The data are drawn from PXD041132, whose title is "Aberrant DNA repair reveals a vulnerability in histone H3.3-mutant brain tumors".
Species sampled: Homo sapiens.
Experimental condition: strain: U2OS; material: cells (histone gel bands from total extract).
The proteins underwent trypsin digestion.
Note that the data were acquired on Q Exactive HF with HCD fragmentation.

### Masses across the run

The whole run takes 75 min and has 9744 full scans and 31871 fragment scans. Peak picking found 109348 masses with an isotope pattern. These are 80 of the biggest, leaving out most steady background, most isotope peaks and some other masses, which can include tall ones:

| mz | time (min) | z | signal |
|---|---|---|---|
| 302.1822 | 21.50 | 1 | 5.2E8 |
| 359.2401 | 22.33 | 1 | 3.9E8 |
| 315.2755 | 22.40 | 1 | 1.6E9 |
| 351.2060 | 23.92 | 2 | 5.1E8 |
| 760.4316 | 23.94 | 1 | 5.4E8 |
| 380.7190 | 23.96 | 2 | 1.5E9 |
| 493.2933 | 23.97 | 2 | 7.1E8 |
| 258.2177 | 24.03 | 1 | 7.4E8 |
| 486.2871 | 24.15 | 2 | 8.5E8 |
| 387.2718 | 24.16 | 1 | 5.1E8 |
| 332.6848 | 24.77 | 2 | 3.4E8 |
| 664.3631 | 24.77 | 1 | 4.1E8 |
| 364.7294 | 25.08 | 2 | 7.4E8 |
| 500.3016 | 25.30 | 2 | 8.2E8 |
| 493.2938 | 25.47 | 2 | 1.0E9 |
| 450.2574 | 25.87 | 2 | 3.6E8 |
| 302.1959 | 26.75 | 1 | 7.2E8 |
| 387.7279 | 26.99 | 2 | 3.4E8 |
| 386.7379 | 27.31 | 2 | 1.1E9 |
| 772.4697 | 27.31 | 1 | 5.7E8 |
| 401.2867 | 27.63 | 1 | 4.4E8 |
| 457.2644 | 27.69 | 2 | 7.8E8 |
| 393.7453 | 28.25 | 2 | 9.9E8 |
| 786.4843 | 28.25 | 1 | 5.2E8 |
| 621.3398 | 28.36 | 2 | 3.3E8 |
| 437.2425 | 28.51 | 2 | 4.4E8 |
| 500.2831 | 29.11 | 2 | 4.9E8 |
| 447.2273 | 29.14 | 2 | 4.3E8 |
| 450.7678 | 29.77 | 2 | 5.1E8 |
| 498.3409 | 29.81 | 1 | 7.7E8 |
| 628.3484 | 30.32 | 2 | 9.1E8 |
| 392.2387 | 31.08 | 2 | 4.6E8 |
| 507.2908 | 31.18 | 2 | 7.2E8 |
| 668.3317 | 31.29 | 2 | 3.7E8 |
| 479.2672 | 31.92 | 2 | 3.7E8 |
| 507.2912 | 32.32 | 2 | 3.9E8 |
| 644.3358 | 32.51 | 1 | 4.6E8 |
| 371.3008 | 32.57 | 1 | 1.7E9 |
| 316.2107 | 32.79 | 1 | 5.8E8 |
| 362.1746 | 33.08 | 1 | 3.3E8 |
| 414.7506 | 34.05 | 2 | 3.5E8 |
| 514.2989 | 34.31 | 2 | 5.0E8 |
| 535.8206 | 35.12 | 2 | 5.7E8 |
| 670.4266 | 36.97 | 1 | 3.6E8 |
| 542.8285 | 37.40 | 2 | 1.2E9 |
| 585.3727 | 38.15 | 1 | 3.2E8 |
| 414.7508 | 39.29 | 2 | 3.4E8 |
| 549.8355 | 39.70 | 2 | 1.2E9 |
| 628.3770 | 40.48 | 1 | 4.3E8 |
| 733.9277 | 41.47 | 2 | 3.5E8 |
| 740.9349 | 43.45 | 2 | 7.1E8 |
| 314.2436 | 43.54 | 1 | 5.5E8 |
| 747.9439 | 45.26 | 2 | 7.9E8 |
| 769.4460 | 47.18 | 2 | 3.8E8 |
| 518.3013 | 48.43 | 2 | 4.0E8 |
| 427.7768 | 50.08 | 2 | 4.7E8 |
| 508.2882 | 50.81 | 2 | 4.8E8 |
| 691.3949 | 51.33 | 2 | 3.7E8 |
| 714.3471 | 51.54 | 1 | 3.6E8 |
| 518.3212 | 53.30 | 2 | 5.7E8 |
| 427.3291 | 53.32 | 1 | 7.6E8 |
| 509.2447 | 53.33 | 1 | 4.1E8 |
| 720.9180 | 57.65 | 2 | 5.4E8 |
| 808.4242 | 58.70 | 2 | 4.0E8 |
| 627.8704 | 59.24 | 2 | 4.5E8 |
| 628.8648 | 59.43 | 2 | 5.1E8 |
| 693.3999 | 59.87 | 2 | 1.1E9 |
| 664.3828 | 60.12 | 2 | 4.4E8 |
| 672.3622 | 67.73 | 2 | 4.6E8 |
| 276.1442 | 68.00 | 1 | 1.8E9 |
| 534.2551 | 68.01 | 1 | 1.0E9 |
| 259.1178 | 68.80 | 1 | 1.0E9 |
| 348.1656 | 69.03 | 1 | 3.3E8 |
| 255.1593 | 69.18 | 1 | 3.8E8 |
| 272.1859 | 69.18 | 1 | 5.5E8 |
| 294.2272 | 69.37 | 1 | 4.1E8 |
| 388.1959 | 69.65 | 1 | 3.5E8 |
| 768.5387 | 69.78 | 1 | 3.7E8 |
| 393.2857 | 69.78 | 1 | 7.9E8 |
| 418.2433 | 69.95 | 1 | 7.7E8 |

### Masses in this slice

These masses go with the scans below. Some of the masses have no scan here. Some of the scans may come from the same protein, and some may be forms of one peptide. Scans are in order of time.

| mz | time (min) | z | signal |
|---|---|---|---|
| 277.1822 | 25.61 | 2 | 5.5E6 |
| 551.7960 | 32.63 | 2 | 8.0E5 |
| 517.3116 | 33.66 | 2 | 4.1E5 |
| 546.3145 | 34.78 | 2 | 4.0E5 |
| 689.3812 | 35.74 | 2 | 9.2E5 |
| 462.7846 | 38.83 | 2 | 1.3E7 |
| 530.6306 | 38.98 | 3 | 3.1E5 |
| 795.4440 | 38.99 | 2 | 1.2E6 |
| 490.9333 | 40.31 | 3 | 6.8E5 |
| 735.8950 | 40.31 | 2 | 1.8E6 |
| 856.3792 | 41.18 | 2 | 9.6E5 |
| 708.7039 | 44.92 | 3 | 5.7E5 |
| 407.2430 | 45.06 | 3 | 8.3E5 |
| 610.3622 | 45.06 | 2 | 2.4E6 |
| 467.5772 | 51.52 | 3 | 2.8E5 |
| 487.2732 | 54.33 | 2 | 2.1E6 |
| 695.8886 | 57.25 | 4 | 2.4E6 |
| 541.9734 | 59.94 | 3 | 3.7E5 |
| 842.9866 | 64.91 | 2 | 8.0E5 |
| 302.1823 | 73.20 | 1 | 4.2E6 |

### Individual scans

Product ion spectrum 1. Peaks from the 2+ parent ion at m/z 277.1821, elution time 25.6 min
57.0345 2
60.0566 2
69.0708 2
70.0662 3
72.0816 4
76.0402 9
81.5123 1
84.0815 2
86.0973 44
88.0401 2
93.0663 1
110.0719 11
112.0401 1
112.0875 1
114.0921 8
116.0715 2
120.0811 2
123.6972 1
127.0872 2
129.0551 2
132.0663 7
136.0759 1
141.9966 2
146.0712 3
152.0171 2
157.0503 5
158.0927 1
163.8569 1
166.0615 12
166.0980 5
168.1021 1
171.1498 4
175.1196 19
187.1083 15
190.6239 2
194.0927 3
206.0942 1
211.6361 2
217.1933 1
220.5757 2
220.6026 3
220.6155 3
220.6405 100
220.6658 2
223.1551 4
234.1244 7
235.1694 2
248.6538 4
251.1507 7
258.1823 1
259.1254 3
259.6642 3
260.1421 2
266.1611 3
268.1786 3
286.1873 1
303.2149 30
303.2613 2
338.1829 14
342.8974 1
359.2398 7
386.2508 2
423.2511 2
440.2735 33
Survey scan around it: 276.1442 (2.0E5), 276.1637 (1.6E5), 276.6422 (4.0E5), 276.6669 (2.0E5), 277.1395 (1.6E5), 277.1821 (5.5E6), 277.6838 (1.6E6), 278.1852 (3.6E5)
Assignments: -
Possible identities: none found

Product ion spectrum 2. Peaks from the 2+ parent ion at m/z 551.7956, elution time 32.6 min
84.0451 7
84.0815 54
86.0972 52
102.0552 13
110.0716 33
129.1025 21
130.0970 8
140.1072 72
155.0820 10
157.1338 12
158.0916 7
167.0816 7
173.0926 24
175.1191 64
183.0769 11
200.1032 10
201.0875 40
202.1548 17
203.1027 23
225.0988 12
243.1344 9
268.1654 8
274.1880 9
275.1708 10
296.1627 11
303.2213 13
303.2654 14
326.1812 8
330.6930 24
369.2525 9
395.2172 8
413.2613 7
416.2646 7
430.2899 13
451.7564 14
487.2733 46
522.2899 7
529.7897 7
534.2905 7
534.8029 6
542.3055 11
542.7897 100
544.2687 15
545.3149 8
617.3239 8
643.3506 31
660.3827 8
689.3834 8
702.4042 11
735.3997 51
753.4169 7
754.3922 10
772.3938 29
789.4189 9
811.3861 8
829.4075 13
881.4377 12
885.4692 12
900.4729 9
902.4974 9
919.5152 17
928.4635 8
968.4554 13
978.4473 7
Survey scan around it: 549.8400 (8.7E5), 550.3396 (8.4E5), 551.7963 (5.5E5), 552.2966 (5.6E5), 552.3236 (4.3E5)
Assignments: y1+ 175.12, y2+ 274.19, y3+ 430.29, y5+ 660.38, y5++ 330.69, y6+ 789.42, y6++ 395.22, y7+ 902.50, y7++ 451.76, y8++ 487.27, b2+ 201.09, b5+ 544.27, b7+ 829.41, b8+ 928.46, y1-NH3+ 158.09, y3-NH3+ 413.26, y4-NH3+ 542.31, y5-NH3+ 643.35, y6-NH3+ 772.39, y7-NH3+ 885.47, b2-H2O+ 183.08, b3-H2O+ 296.16, b7-H2O+ 811.39, a1+ 102.06, a2+ 173.09, precursor-H2O++ 542.79, internal-LE 243.13, imm(E-H2O) 84.05, imm(L/I) 86.10
Possible identities:
1. EALETERVR [99%]
Protein: Tyrosine--tRNA ligase, mitochondrial (YARS2, Q9Y2Z4)

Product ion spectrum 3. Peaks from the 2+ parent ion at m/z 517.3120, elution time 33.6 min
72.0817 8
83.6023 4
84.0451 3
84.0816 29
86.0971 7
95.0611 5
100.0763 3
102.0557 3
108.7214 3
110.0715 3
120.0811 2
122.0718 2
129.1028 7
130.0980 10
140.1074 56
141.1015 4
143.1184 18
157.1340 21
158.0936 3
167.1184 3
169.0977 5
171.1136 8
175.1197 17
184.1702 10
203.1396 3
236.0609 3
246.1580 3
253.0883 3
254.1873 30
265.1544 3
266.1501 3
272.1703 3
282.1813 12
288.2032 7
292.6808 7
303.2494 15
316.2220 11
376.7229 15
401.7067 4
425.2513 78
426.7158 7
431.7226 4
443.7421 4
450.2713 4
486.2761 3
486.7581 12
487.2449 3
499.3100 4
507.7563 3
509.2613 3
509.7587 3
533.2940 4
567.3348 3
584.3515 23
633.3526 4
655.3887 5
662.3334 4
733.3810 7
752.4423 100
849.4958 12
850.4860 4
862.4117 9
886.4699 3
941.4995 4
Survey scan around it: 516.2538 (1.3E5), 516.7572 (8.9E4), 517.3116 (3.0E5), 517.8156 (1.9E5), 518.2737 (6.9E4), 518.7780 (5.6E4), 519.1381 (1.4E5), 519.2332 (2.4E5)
Assignments: y1+ 175.12, y4+ 584.35, y4++ 292.68, y5+ 655.39, y6+ 752.44, y6++ 376.72, y7+ 849.50, y7++ 425.25, b2+ 282.18, b4+ 450.27, y1-NH3+ 158.09, b2-NH3+ 265.15, a1+ 157.13, a2+ 254.19, internal-PA-CO 141.10, internal-PA 169.10, internal-PPA 266.15, imm(Q-NH3) 84.05
Possible identities:
1. K[+56.0262]PPAPK[+56.0262]QR [85%]
Protein: Pseudouridylate synthase TRUB2, mitochondrial (TRUB2, O95900)

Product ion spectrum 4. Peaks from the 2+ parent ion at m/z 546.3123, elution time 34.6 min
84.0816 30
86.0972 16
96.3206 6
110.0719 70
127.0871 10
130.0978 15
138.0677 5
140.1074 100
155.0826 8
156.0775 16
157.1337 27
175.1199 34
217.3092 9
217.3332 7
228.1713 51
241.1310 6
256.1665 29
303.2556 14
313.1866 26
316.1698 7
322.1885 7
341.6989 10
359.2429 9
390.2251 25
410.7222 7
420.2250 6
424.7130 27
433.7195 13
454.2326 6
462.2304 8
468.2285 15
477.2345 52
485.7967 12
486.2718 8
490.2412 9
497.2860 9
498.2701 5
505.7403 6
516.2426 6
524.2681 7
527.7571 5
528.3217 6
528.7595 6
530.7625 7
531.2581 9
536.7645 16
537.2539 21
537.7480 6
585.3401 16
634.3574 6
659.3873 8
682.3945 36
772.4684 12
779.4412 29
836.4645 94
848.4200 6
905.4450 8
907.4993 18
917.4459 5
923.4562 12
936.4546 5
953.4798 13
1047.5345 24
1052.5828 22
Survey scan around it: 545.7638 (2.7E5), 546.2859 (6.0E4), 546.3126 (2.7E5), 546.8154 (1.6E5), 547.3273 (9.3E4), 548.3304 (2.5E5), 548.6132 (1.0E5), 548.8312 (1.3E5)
Assignments: y1+ 175.12, y2+ 359.24, y4+ 585.34, y5+ 682.39, y5++ 341.70, y6+ 779.44, y6++ 390.23, y7+ 836.46, y8+ 907.50, b2+ 256.17, b3+ 313.19, a1+ 157.13, a2+ 228.17
Possible identities:
1. K[+56.0262]AGPPPEK[+56.0262]R [90%]
Protein: Heterogeneous nuclear ribonucleoprotein U-like protein 1 (HNRNPUL1, Q9BUJ2)

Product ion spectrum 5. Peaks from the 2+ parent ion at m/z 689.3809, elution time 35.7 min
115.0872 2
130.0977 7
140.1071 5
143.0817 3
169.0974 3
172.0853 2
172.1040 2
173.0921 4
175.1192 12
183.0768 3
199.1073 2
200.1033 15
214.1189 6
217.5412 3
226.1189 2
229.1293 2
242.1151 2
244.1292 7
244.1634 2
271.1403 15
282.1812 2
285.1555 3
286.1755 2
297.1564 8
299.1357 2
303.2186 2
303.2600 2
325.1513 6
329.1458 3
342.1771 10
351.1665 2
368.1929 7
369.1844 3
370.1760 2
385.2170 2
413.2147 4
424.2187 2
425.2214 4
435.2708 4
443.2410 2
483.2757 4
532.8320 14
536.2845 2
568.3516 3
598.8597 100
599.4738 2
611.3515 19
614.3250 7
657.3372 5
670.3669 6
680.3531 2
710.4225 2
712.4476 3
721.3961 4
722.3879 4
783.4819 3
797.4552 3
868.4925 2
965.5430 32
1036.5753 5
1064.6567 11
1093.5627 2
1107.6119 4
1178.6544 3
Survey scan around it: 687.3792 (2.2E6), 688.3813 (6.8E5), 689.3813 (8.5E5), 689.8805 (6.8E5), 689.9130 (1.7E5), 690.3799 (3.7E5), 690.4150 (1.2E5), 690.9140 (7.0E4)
Assignments: y2+ 244.16, y6+ 611.35, y7+ 710.42, y8+ 797.46, y9+ 868.49, y10+ 965.54, y10++ 483.28, y11+ 1036.58, y12+ 1107.61, y13+ 1178.65, b2+ 200.10, b3+ 271.14, b4+ 342.18, b5+ 413.21, b2-NH3+ 183.08, b4-NH3+ 325.15, a5+ 385.22, internal-AAA 214.12, internal-PAQ 297.16, internal-PAQA 368.19
Possible identities:
1. AQAAAPASVPAQAPK [99%]
Protein: Large ribosomal subunit protein eL29 (RPL29, P47914)

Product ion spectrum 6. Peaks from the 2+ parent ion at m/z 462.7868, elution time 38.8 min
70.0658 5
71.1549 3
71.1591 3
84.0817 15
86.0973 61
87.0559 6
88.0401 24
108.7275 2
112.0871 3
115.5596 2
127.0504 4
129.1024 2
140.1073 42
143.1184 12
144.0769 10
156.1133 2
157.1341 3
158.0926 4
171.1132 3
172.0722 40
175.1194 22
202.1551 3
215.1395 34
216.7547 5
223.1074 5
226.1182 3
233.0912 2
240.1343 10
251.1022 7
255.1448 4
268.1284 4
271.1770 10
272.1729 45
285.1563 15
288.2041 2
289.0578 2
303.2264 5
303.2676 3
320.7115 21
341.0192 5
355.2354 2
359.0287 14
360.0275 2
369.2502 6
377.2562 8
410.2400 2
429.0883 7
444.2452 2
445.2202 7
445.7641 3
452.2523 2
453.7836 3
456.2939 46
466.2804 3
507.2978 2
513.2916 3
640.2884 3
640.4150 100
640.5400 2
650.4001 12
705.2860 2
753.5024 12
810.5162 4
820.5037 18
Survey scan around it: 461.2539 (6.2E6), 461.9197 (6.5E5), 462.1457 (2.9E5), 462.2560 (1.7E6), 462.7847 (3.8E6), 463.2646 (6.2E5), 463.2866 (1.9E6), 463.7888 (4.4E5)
Assignments: y1+ 175.12, y2+ 272.17, y3+ 456.29, y4+ 640.42, y4++ 320.71, y5+ 753.50, y5++ 377.26, y6+ 810.52, b2+ 172.07, b3+ 285.16, y1-NH3+ 158.09, y2-NH3+ 255.14, b3-NH3+ 268.13, b4-NH3+ 452.25, a1+ 87.06, a2+ 144.08, precursor-H2O++ 453.78, internal-GI-CO 143.12, internal-GI 171.11, internal-GIK[+56.0262] 355.24, internal-K[+56.0262]K[+56.0262] 369.25, imm(P) 70.07, imm(L/I) 86.10, imm(R-NH3) 112.09
Possible identities:
1. NGIK[+56.0262]K[+56.0262]PR [90%]
Protein: Large ribosomal subunit protein eL29 (RPL29, P47914)

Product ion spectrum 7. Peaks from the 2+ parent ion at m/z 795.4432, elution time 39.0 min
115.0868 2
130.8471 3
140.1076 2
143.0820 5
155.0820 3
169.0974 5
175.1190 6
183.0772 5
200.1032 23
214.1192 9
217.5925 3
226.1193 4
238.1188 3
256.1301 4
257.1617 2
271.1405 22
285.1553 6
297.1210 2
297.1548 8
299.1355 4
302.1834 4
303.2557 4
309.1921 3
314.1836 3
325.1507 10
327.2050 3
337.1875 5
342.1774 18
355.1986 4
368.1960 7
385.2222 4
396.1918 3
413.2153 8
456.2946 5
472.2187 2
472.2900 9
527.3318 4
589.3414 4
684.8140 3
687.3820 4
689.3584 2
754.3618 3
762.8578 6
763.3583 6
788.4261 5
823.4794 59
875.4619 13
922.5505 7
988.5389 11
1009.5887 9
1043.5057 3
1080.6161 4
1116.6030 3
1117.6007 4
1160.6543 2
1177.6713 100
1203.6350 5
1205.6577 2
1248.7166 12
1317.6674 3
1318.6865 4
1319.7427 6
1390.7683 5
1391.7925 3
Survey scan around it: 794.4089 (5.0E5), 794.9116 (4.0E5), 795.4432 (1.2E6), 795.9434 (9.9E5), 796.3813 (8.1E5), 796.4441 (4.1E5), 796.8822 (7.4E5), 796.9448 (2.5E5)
Against scan 5, this peptide measures about 212.12 Da heavier. Shared peaks include that scan's b2+, b3+, b4+ and b5+. Moved by the same mass: scan 5's y2+ to 456.29 (y3+ here), y6+ to 823.48 (y7+ here), y7+ to 922.55 (y8+ here), y8+ to 1009.59 (y9+ here), y9+ to 1080.62 (y10+ here).
Assignments: y1+ 175.12, y3+ 456.29, y4+ 527.33, y7+ 823.48, y8+ 922.55, y9+ 1009.59, y10+ 1080.62, y11+ 1177.67, y11++ 589.34, y12+ 1248.72, y13+ 1319.74, y14+ 1390.77, b2+ 200.10, b3+ 271.14, b4+ 342.18, b5+ 413.22, y11-NH3+ 1160.65, y14-NH3++ 687.38, b2-NH3+ 183.08, b4-NH3+ 325.15, b5-NH3+ 396.19, a4+ 314.18, a5+ 385.22, internal-AA-CO 115.09, internal-AA 143.08, internal-AP 169.10, internal-AAA 214.12, internal-PAS-H2O 238.12, internal-PAS 256.13, internal-PAQ 297.15, internal-PASV 355.20, internal-PAQA 368.20
Possible identities:
1. AQAAAPASVPAQAPK[+56.0262]R [90%]
Protein: Large ribosomal subunit protein eL29 (RPL29, P47914)

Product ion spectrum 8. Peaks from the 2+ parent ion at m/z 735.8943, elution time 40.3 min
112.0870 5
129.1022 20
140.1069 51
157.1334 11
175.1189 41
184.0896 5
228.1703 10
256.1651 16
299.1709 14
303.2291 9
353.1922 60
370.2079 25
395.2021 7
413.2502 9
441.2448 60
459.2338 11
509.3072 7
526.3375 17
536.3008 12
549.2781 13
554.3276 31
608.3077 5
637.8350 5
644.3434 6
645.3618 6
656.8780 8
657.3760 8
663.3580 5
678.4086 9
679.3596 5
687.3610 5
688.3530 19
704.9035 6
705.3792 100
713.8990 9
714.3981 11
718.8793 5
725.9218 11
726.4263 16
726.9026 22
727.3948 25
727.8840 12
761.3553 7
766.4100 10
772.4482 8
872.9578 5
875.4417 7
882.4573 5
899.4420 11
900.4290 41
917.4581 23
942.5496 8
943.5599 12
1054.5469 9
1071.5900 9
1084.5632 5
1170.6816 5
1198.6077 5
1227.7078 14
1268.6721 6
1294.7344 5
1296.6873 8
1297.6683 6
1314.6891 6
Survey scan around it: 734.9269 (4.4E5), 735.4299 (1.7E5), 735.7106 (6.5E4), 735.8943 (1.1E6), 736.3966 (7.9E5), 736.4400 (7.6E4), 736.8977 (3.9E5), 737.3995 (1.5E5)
Assignments: y1+ 175.12, y3+ 395.20, y6+ 705.38, y6++ 353.19, y8+ 917.46, y8++ 459.23, y11++ 608.31, b2+ 256.17, b3+ 370.21, b4+ 441.24, b5+ 554.33, b7+ 766.41, y6-NH3+ 688.35, y8-H2O+ 899.44, y8-NH3+ 900.43, y10-NH3+ 1084.56, y11-NH3+ 1198.61, a1+ 157.13, a2+ 228.17, a4+ 413.25, a5+ 526.34, internal-NAI 299.17, imm(R-NH3) 112.09
Possible identities:
1. K[+56.0262]ANAIPDGPRGYR [85%]
Protein: Tyrosine--tRNA ligase, mitochondrial (YARS2, Q9Y2Z4)

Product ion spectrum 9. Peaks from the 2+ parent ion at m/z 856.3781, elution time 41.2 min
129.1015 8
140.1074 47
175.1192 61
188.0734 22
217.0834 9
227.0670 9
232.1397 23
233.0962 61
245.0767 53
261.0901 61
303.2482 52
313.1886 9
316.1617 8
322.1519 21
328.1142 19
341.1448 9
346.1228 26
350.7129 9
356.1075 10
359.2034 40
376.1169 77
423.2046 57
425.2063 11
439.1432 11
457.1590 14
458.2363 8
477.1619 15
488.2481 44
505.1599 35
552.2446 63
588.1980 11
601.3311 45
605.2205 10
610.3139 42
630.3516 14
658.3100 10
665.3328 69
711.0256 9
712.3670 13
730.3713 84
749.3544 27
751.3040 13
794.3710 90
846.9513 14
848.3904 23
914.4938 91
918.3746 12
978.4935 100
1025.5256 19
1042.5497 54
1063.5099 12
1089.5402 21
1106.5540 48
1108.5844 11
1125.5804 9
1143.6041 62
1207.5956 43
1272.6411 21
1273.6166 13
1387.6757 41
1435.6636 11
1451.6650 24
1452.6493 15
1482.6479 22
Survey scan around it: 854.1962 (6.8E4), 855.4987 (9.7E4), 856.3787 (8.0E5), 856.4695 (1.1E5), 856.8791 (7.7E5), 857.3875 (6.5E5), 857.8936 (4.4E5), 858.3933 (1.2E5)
Assignments: y1+ 175.12, y2+ 322.15, y3+ 423.20, y4+ 552.24, y5+ 665.33, y6+ 794.37, y7+ 978.49, y8+ 1106.55, y9+ 1207.60, y11+ 1451.67, b2+ 261.09, b3+ 376.12, b4+ 505.16, y3-CH4SO+ 359.20, y4-CH4SO+ 488.25, y5-CH4SO+ 601.33, y6-CH4SO+ 730.37, y7-CH4SO+ 914.49, y8-CH4SO+ 1042.55, y9-CH4SO+ 1143.60, y10-CH4SO+ 1272.64, y11-CH4SO+ 1387.68, b5-H2O+ 588.20, a2+ 233.10, a4+ 477.16, internal-ED-CO 217.08, internal-ED-H2O 227.07, internal-ED 245.08, internal-QK[+56.0262] 313.19, internal-DET-H2O 328.11, internal-DET 346.12
Possible identities:
1. MEDETQK[+56.0262]ELETM[+15.9949]R [90%]
Protein: Phosphatidylinositol transfer protein beta isoform (PITPNB, P48739)

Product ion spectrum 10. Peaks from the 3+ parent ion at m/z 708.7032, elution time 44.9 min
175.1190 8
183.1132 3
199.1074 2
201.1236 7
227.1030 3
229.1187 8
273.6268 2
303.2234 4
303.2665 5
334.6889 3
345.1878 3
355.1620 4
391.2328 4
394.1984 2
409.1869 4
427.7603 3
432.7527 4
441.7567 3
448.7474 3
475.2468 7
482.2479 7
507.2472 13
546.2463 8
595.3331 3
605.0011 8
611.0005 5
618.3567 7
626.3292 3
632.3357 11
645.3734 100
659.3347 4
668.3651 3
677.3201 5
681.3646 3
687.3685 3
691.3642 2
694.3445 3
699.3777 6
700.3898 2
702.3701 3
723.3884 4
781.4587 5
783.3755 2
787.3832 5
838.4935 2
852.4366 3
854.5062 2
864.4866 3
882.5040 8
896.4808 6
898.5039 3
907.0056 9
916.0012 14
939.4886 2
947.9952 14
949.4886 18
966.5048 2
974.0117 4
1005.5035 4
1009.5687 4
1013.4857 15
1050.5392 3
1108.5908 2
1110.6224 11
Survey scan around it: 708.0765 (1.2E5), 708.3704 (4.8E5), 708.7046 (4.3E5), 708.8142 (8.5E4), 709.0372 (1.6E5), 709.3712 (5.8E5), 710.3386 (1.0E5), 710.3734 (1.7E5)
Assignments: y1+ 175.12, y3+ 409.19, y4+ 546.25, y4++ 273.63, y5+ 659.33, y6+ 787.38, y6++ 394.20, y8+ 1013.49, y8++ 507.25, y15++ 948.00, y15+++ 632.34, y16++ 1005.50, b2+ 229.12, b7+ 896.48, b7++ 448.75, b8+ 1009.57, b9+ 1110.62, y3-CH4SO+ 345.19, y4-CH4SO+ 482.25, y6-CH4SO+ 723.39, y7-CH4SO+ 852.44, y8-CH4SO+ 949.49, y8-CH4SO++ 475.25, y9-CH4SO+ 1050.54, y15-CH4SO++ 916.00, y15-NH3++ 939.49, b10-H2O++ 595.33, a2+ 201.12, precursor-H2O+++ 702.37, internal-PEQ 355.16, internal-PTREK[+56.0262]L 781.46
Possible identities:
1. IDPTREK[+56.0262]LTPEQLHSM[+15.9949]R isolated at M+1 [90%]
Protein: Cytochrome c oxidase assembly factor 3 homolog, mitochondrial (COA3, Q9Y2R0)

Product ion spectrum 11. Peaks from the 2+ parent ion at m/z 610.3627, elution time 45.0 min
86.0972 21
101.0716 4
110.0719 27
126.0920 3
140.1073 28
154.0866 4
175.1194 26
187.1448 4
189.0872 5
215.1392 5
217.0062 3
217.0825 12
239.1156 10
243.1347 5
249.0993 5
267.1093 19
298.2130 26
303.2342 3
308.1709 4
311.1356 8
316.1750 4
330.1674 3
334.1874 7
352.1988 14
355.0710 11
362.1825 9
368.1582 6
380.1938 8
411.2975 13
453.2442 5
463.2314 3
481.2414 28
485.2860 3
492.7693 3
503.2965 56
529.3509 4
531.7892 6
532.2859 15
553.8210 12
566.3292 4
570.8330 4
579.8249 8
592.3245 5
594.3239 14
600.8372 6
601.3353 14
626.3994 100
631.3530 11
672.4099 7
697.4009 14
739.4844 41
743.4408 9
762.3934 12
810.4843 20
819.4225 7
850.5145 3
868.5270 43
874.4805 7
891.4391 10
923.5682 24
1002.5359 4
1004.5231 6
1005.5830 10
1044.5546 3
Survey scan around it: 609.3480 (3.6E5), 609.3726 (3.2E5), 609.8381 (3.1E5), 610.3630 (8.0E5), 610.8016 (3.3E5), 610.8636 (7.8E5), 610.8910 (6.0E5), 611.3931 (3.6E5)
Assignments: y1+ 175.12, y4+ 529.35, y5+ 626.40, y6+ 739.48, y7+ 868.53, y8+ 1005.58, y8++ 503.30, y9++ 553.82, b2+ 215.14, b3+ 352.20, b4+ 481.24, b5+ 594.32, y7-H2O+ 850.51, b3-H2O+ 334.19, b4-H2O+ 463.23, a2+ 187.14, a4+ 453.24, a5+ 566.33, internal-TH 239.12, internal-EL 243.13, internal-HE-H2O 249.10, internal-HE 267.11, internal-IK[+56.0262] 298.21, internal-HEL-H2O 362.18, internal-THE 368.16, internal-HEL 380.19, imm(L/I) 86.10, imm(H) 110.07
Possible identities:
1. LTHELPGIK[+56.0262]R [90%]
Protein: Deoxynucleotidyltransferase terminal-interacting protein 1 (DNTTIP1, Q9H147)

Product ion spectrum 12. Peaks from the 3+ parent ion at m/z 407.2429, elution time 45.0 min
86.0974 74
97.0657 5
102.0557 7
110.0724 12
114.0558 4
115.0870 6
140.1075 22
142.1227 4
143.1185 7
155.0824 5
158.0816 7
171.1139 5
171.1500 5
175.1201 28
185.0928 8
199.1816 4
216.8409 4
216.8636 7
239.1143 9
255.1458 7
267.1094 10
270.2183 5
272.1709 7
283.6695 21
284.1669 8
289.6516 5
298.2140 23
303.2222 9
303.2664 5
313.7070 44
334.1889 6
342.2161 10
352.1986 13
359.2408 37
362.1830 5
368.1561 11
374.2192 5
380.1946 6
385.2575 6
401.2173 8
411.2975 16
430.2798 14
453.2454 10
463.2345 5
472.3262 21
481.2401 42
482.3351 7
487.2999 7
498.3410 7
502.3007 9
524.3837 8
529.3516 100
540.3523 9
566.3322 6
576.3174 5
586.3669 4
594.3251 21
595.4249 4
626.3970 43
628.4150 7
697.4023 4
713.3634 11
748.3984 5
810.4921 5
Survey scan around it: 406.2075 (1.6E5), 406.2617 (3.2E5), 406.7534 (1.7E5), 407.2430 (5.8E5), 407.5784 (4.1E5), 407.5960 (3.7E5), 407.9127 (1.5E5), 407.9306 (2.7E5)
The same neutral mass as scan 11, in a different charge state and at about the same time. Shared peaks include scan 11's b3+, b4+, b5+, y1+, y4+ and y5+.
Assignments: y1+ 175.12, y2+ 359.24, y3+ 472.33, y4+ 529.35, y5+ 626.40, y5++ 313.71, b3+ 352.20, b4+ 481.24, b5+ 594.33, b7+ 748.40, y2-NH3+ 342.22, b3-H2O+ 334.19, b4-H2O+ 463.23, b5-H2O+ 576.32, a4+ 453.25, a5+ 566.33, internal-GI-CO 143.12, internal-PG 155.08, internal-GI 171.11, internal-TH 239.11, internal-HE 267.11, internal-IK[+56.0262]-CO 270.22, internal-IK[+56.0262] 298.21, internal-HEL-H2O 362.18, internal-THE 368.16, internal-HEL 380.19, imm(L/I) 86.10, imm(E) 102.06, imm(H) 110.07
Possible identities:
1. LTHELPGIK[+56.0262]R [90%]
Protein: Deoxynucleotidyltransferase terminal-interacting protein 1 (DNTTIP1, Q9H147)

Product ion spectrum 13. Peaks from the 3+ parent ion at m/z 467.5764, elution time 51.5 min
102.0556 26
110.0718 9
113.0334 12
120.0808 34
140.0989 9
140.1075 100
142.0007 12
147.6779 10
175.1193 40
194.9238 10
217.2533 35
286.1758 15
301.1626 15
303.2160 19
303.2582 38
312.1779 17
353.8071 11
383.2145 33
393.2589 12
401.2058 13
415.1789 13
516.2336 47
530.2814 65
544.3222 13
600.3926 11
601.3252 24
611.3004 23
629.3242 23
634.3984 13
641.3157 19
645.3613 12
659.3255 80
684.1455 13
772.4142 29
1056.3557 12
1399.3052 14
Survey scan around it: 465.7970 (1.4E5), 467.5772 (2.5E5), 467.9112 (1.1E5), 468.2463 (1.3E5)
Assignments: y1+ 175.12, y2+ 312.18, y3+ 383.21, y4+ 530.28, y5+ 659.33, y6+ 772.41, b2+ 286.18, b3+ 401.21, b4+ 516.23, b5+ 629.32, y5-H2O+ 641.32, b5-H2O+ 611.30, imm(E) 102.06, imm(H) 110.07, imm(F) 120.08
Possible identities:
1. TK[+56.0262]DDIIEFAHR [70%]
Protein: Protein disulfide-isomerase TMX3 (TMX3, Q96JJ7), if the peptide is right

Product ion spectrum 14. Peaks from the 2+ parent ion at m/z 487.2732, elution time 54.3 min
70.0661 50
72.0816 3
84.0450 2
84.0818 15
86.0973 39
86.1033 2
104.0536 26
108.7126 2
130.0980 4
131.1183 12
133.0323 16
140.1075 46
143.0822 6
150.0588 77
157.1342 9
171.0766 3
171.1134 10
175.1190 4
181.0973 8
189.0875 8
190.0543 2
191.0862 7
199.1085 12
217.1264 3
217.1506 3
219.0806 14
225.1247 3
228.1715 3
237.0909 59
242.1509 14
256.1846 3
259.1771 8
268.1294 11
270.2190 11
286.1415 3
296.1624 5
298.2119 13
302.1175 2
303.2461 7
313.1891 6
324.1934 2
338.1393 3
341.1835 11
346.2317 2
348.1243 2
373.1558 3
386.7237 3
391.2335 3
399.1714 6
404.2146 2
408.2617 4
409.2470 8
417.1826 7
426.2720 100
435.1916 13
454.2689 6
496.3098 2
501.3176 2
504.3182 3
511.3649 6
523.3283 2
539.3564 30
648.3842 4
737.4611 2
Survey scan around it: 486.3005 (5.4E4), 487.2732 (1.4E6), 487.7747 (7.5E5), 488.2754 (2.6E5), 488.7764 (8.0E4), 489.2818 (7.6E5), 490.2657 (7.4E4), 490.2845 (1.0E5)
Assignments: y1+ 150.06, y2+ 237.09, y3+ 338.14, y4+ 435.19, b2+ 242.15, b3+ 426.27, b4+ 539.36, b6+ 737.46, y2-H2O+ 219.08, y4-H2O+ 417.18, b2-NH3+ 225.12, b3-H2O+ 408.26, b3-NH3+ 409.25, a4+ 511.36, internal-TS-H2O 171.08, internal-PT-CO 171.11, internal-PT-H2O 181.10, internal-TS 189.09, internal-PT 199.11, internal-PTS-H2O 268.13, internal-K[+56.0262]L-CO 270.22, internal-PTS 286.14, internal-K[+56.0262]L 298.21, internal-QK[+56.0262] 313.19, internal-QK[+56.0262]LP 523.33, imm(P) 70.07, imm(Q-NH3) 84.05, imm(L/I) 86.10, imm(M) 104.05
Possible identities:
1. LQK[+56.0262]LPTSM [90%]
Protein: COX assembly mitochondrial protein homolog (CMC1, Q7Z7K0)

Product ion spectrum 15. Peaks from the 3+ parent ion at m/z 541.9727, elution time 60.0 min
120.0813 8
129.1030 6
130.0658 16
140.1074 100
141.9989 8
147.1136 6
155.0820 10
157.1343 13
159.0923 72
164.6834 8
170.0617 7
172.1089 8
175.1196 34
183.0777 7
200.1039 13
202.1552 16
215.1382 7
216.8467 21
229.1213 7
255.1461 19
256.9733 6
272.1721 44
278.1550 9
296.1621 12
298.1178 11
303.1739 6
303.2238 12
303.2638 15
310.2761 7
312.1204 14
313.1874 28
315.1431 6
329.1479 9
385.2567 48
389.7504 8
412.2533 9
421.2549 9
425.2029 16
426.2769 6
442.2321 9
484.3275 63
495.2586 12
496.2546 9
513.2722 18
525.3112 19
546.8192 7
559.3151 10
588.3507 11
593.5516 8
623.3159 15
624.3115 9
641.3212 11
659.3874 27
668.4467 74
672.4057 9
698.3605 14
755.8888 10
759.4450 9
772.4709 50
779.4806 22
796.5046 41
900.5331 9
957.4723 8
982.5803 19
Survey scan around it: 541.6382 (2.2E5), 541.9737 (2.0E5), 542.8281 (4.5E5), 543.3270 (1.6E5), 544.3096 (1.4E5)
Assignments: y1+ 175.12, y2+ 272.17, y3+ 385.26, y4+ 484.33, y5+ 668.45, y6+ 796.50, y7+ 982.58, b2+ 200.10, b3+ 329.15, b4+ 442.23, b5+ 513.27, b6+ 641.32, y2-NH3+ 255.15, y6-NH3+ 779.48, b2-NH3+ 183.08, b3-NH3+ 312.12, b4-NH3+ 425.20, b5-H2O+ 495.26, b6-H2O+ 623.32, a2+ 172.11, internal-QK[+56.0262] 313.19, internal-QK[+56.0262]V 412.25, imm(W) 159.09
Possible identities:
1. QAELAQWQK[+56.0262]VLPR isolated at M+1 [90%]
Protein: Cytochrome c oxidase assembly factor 3 homolog, mitochondrial (COA3, Q9Y2R0)

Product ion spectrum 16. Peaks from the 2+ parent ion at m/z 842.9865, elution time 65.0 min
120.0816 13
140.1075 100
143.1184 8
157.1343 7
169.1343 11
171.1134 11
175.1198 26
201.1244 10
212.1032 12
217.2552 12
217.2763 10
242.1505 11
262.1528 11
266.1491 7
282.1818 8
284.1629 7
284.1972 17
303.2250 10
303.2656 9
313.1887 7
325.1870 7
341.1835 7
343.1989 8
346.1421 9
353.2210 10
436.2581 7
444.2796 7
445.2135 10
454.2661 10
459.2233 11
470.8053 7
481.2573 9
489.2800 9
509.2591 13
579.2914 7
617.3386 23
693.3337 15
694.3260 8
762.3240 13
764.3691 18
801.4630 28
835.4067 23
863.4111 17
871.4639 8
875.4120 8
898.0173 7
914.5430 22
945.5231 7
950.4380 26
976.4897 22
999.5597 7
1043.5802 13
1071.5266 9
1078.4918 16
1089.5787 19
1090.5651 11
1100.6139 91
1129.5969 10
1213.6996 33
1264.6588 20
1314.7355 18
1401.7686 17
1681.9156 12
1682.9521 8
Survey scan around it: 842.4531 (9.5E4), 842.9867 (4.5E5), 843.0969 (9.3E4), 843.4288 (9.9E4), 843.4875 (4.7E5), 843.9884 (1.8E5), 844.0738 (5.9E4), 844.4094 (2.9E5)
Assignments: y1+ 175.12, y2+ 262.15, y4+ 489.28, y5+ 617.34, y6+ 801.46, y7+ 914.54, y8+ 1043.58, y9+ 1100.61, y10+ 1213.70, y11+ 1314.74, y12+ 1401.77, b2+ 171.11, b3+ 284.20, b4-H2O+ 353.22, b5-H2O+ 454.27, a2+ 143.12
Possible identities:
1. LGLSTLGELK[+56.0262]QNLSR [90%]
Protein: Tumor protein D54 (TPD52L2, O43399)

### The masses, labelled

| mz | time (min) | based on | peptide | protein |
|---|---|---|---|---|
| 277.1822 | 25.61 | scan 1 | unlabelled | - |
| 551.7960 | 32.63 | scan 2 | EALETERVR | YARS2 |
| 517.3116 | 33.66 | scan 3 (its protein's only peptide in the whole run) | K[+56.0262]PPAPK[+56.0262]QR | TRUB2 (rests on one peptide) |
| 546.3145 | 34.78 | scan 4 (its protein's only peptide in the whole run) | K[+56.0262]AGPPPEK[+56.0262]R | HNRNPUL1 (rests on one peptide) |
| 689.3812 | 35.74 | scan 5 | AQAAAPASVPAQAPK | RPL29 |
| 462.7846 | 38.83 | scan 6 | NGIK[+56.0262]K[+56.0262]PR | RPL29 |
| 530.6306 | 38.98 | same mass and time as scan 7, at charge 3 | AQAAAPASVPAQAPK[+56.0262]R | RPL29 |
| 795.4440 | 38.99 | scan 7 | AQAAAPASVPAQAPK[+56.0262]R | RPL29 |
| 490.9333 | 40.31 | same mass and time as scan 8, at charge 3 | K[+56.0262]ANAIPDGPRGYR | YARS2 |
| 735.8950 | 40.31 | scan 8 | K[+56.0262]ANAIPDGPRGYR | YARS2 |
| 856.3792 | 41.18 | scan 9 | MEDETQK[+56.0262]ELETM[+15.9949]R | PITPNB |
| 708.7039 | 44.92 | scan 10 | IDPTREK[+56.0262]LTPEQLHSM[+15.9949]R isolated at M+1 | COA3 |
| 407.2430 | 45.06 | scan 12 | LTHELPGIK[+56.0262]R | DNTTIP1 |
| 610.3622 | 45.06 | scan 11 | LTHELPGIK[+56.0262]R | DNTTIP1 |
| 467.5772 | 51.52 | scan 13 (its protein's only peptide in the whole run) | TK[+56.0262]DDIIEFAHR (uncertain) | TMX3, if the peptide is right (rests on one peptide) |
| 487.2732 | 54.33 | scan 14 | LQK[+56.0262]LPTSM | CMC1 |
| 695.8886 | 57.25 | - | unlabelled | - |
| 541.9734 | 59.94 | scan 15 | QAELAQWQK[+56.0262]VLPR isolated at M+1 | COA3 |
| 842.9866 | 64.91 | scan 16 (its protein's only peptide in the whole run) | LGLSTLGELK[+56.0262]QNLSR | TPD52L2 (rests on one peptide) |
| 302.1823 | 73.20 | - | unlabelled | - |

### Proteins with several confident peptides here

- Scans 2 and 8: 2 peptides of Tyrosine--tRNA ligase, mitochondrial (YARS2, Q9Y2Z4). These scans cover residues 130-138 and 415-427 of its 477 residues.
- Scans 5, 6 and 7: 3 peptides of Large ribosomal subunit protein eL29 (RPL29, P47914). These scans cover residues 19-25 and 135-150 of its 159 residues.
- Scans 10 and 15: 2 peptides of Cytochrome c oxidase assembly factor 3 homolog, mitochondrial (COA3, Q9Y2R0). These scans cover residues 23-52 of its 106 residues.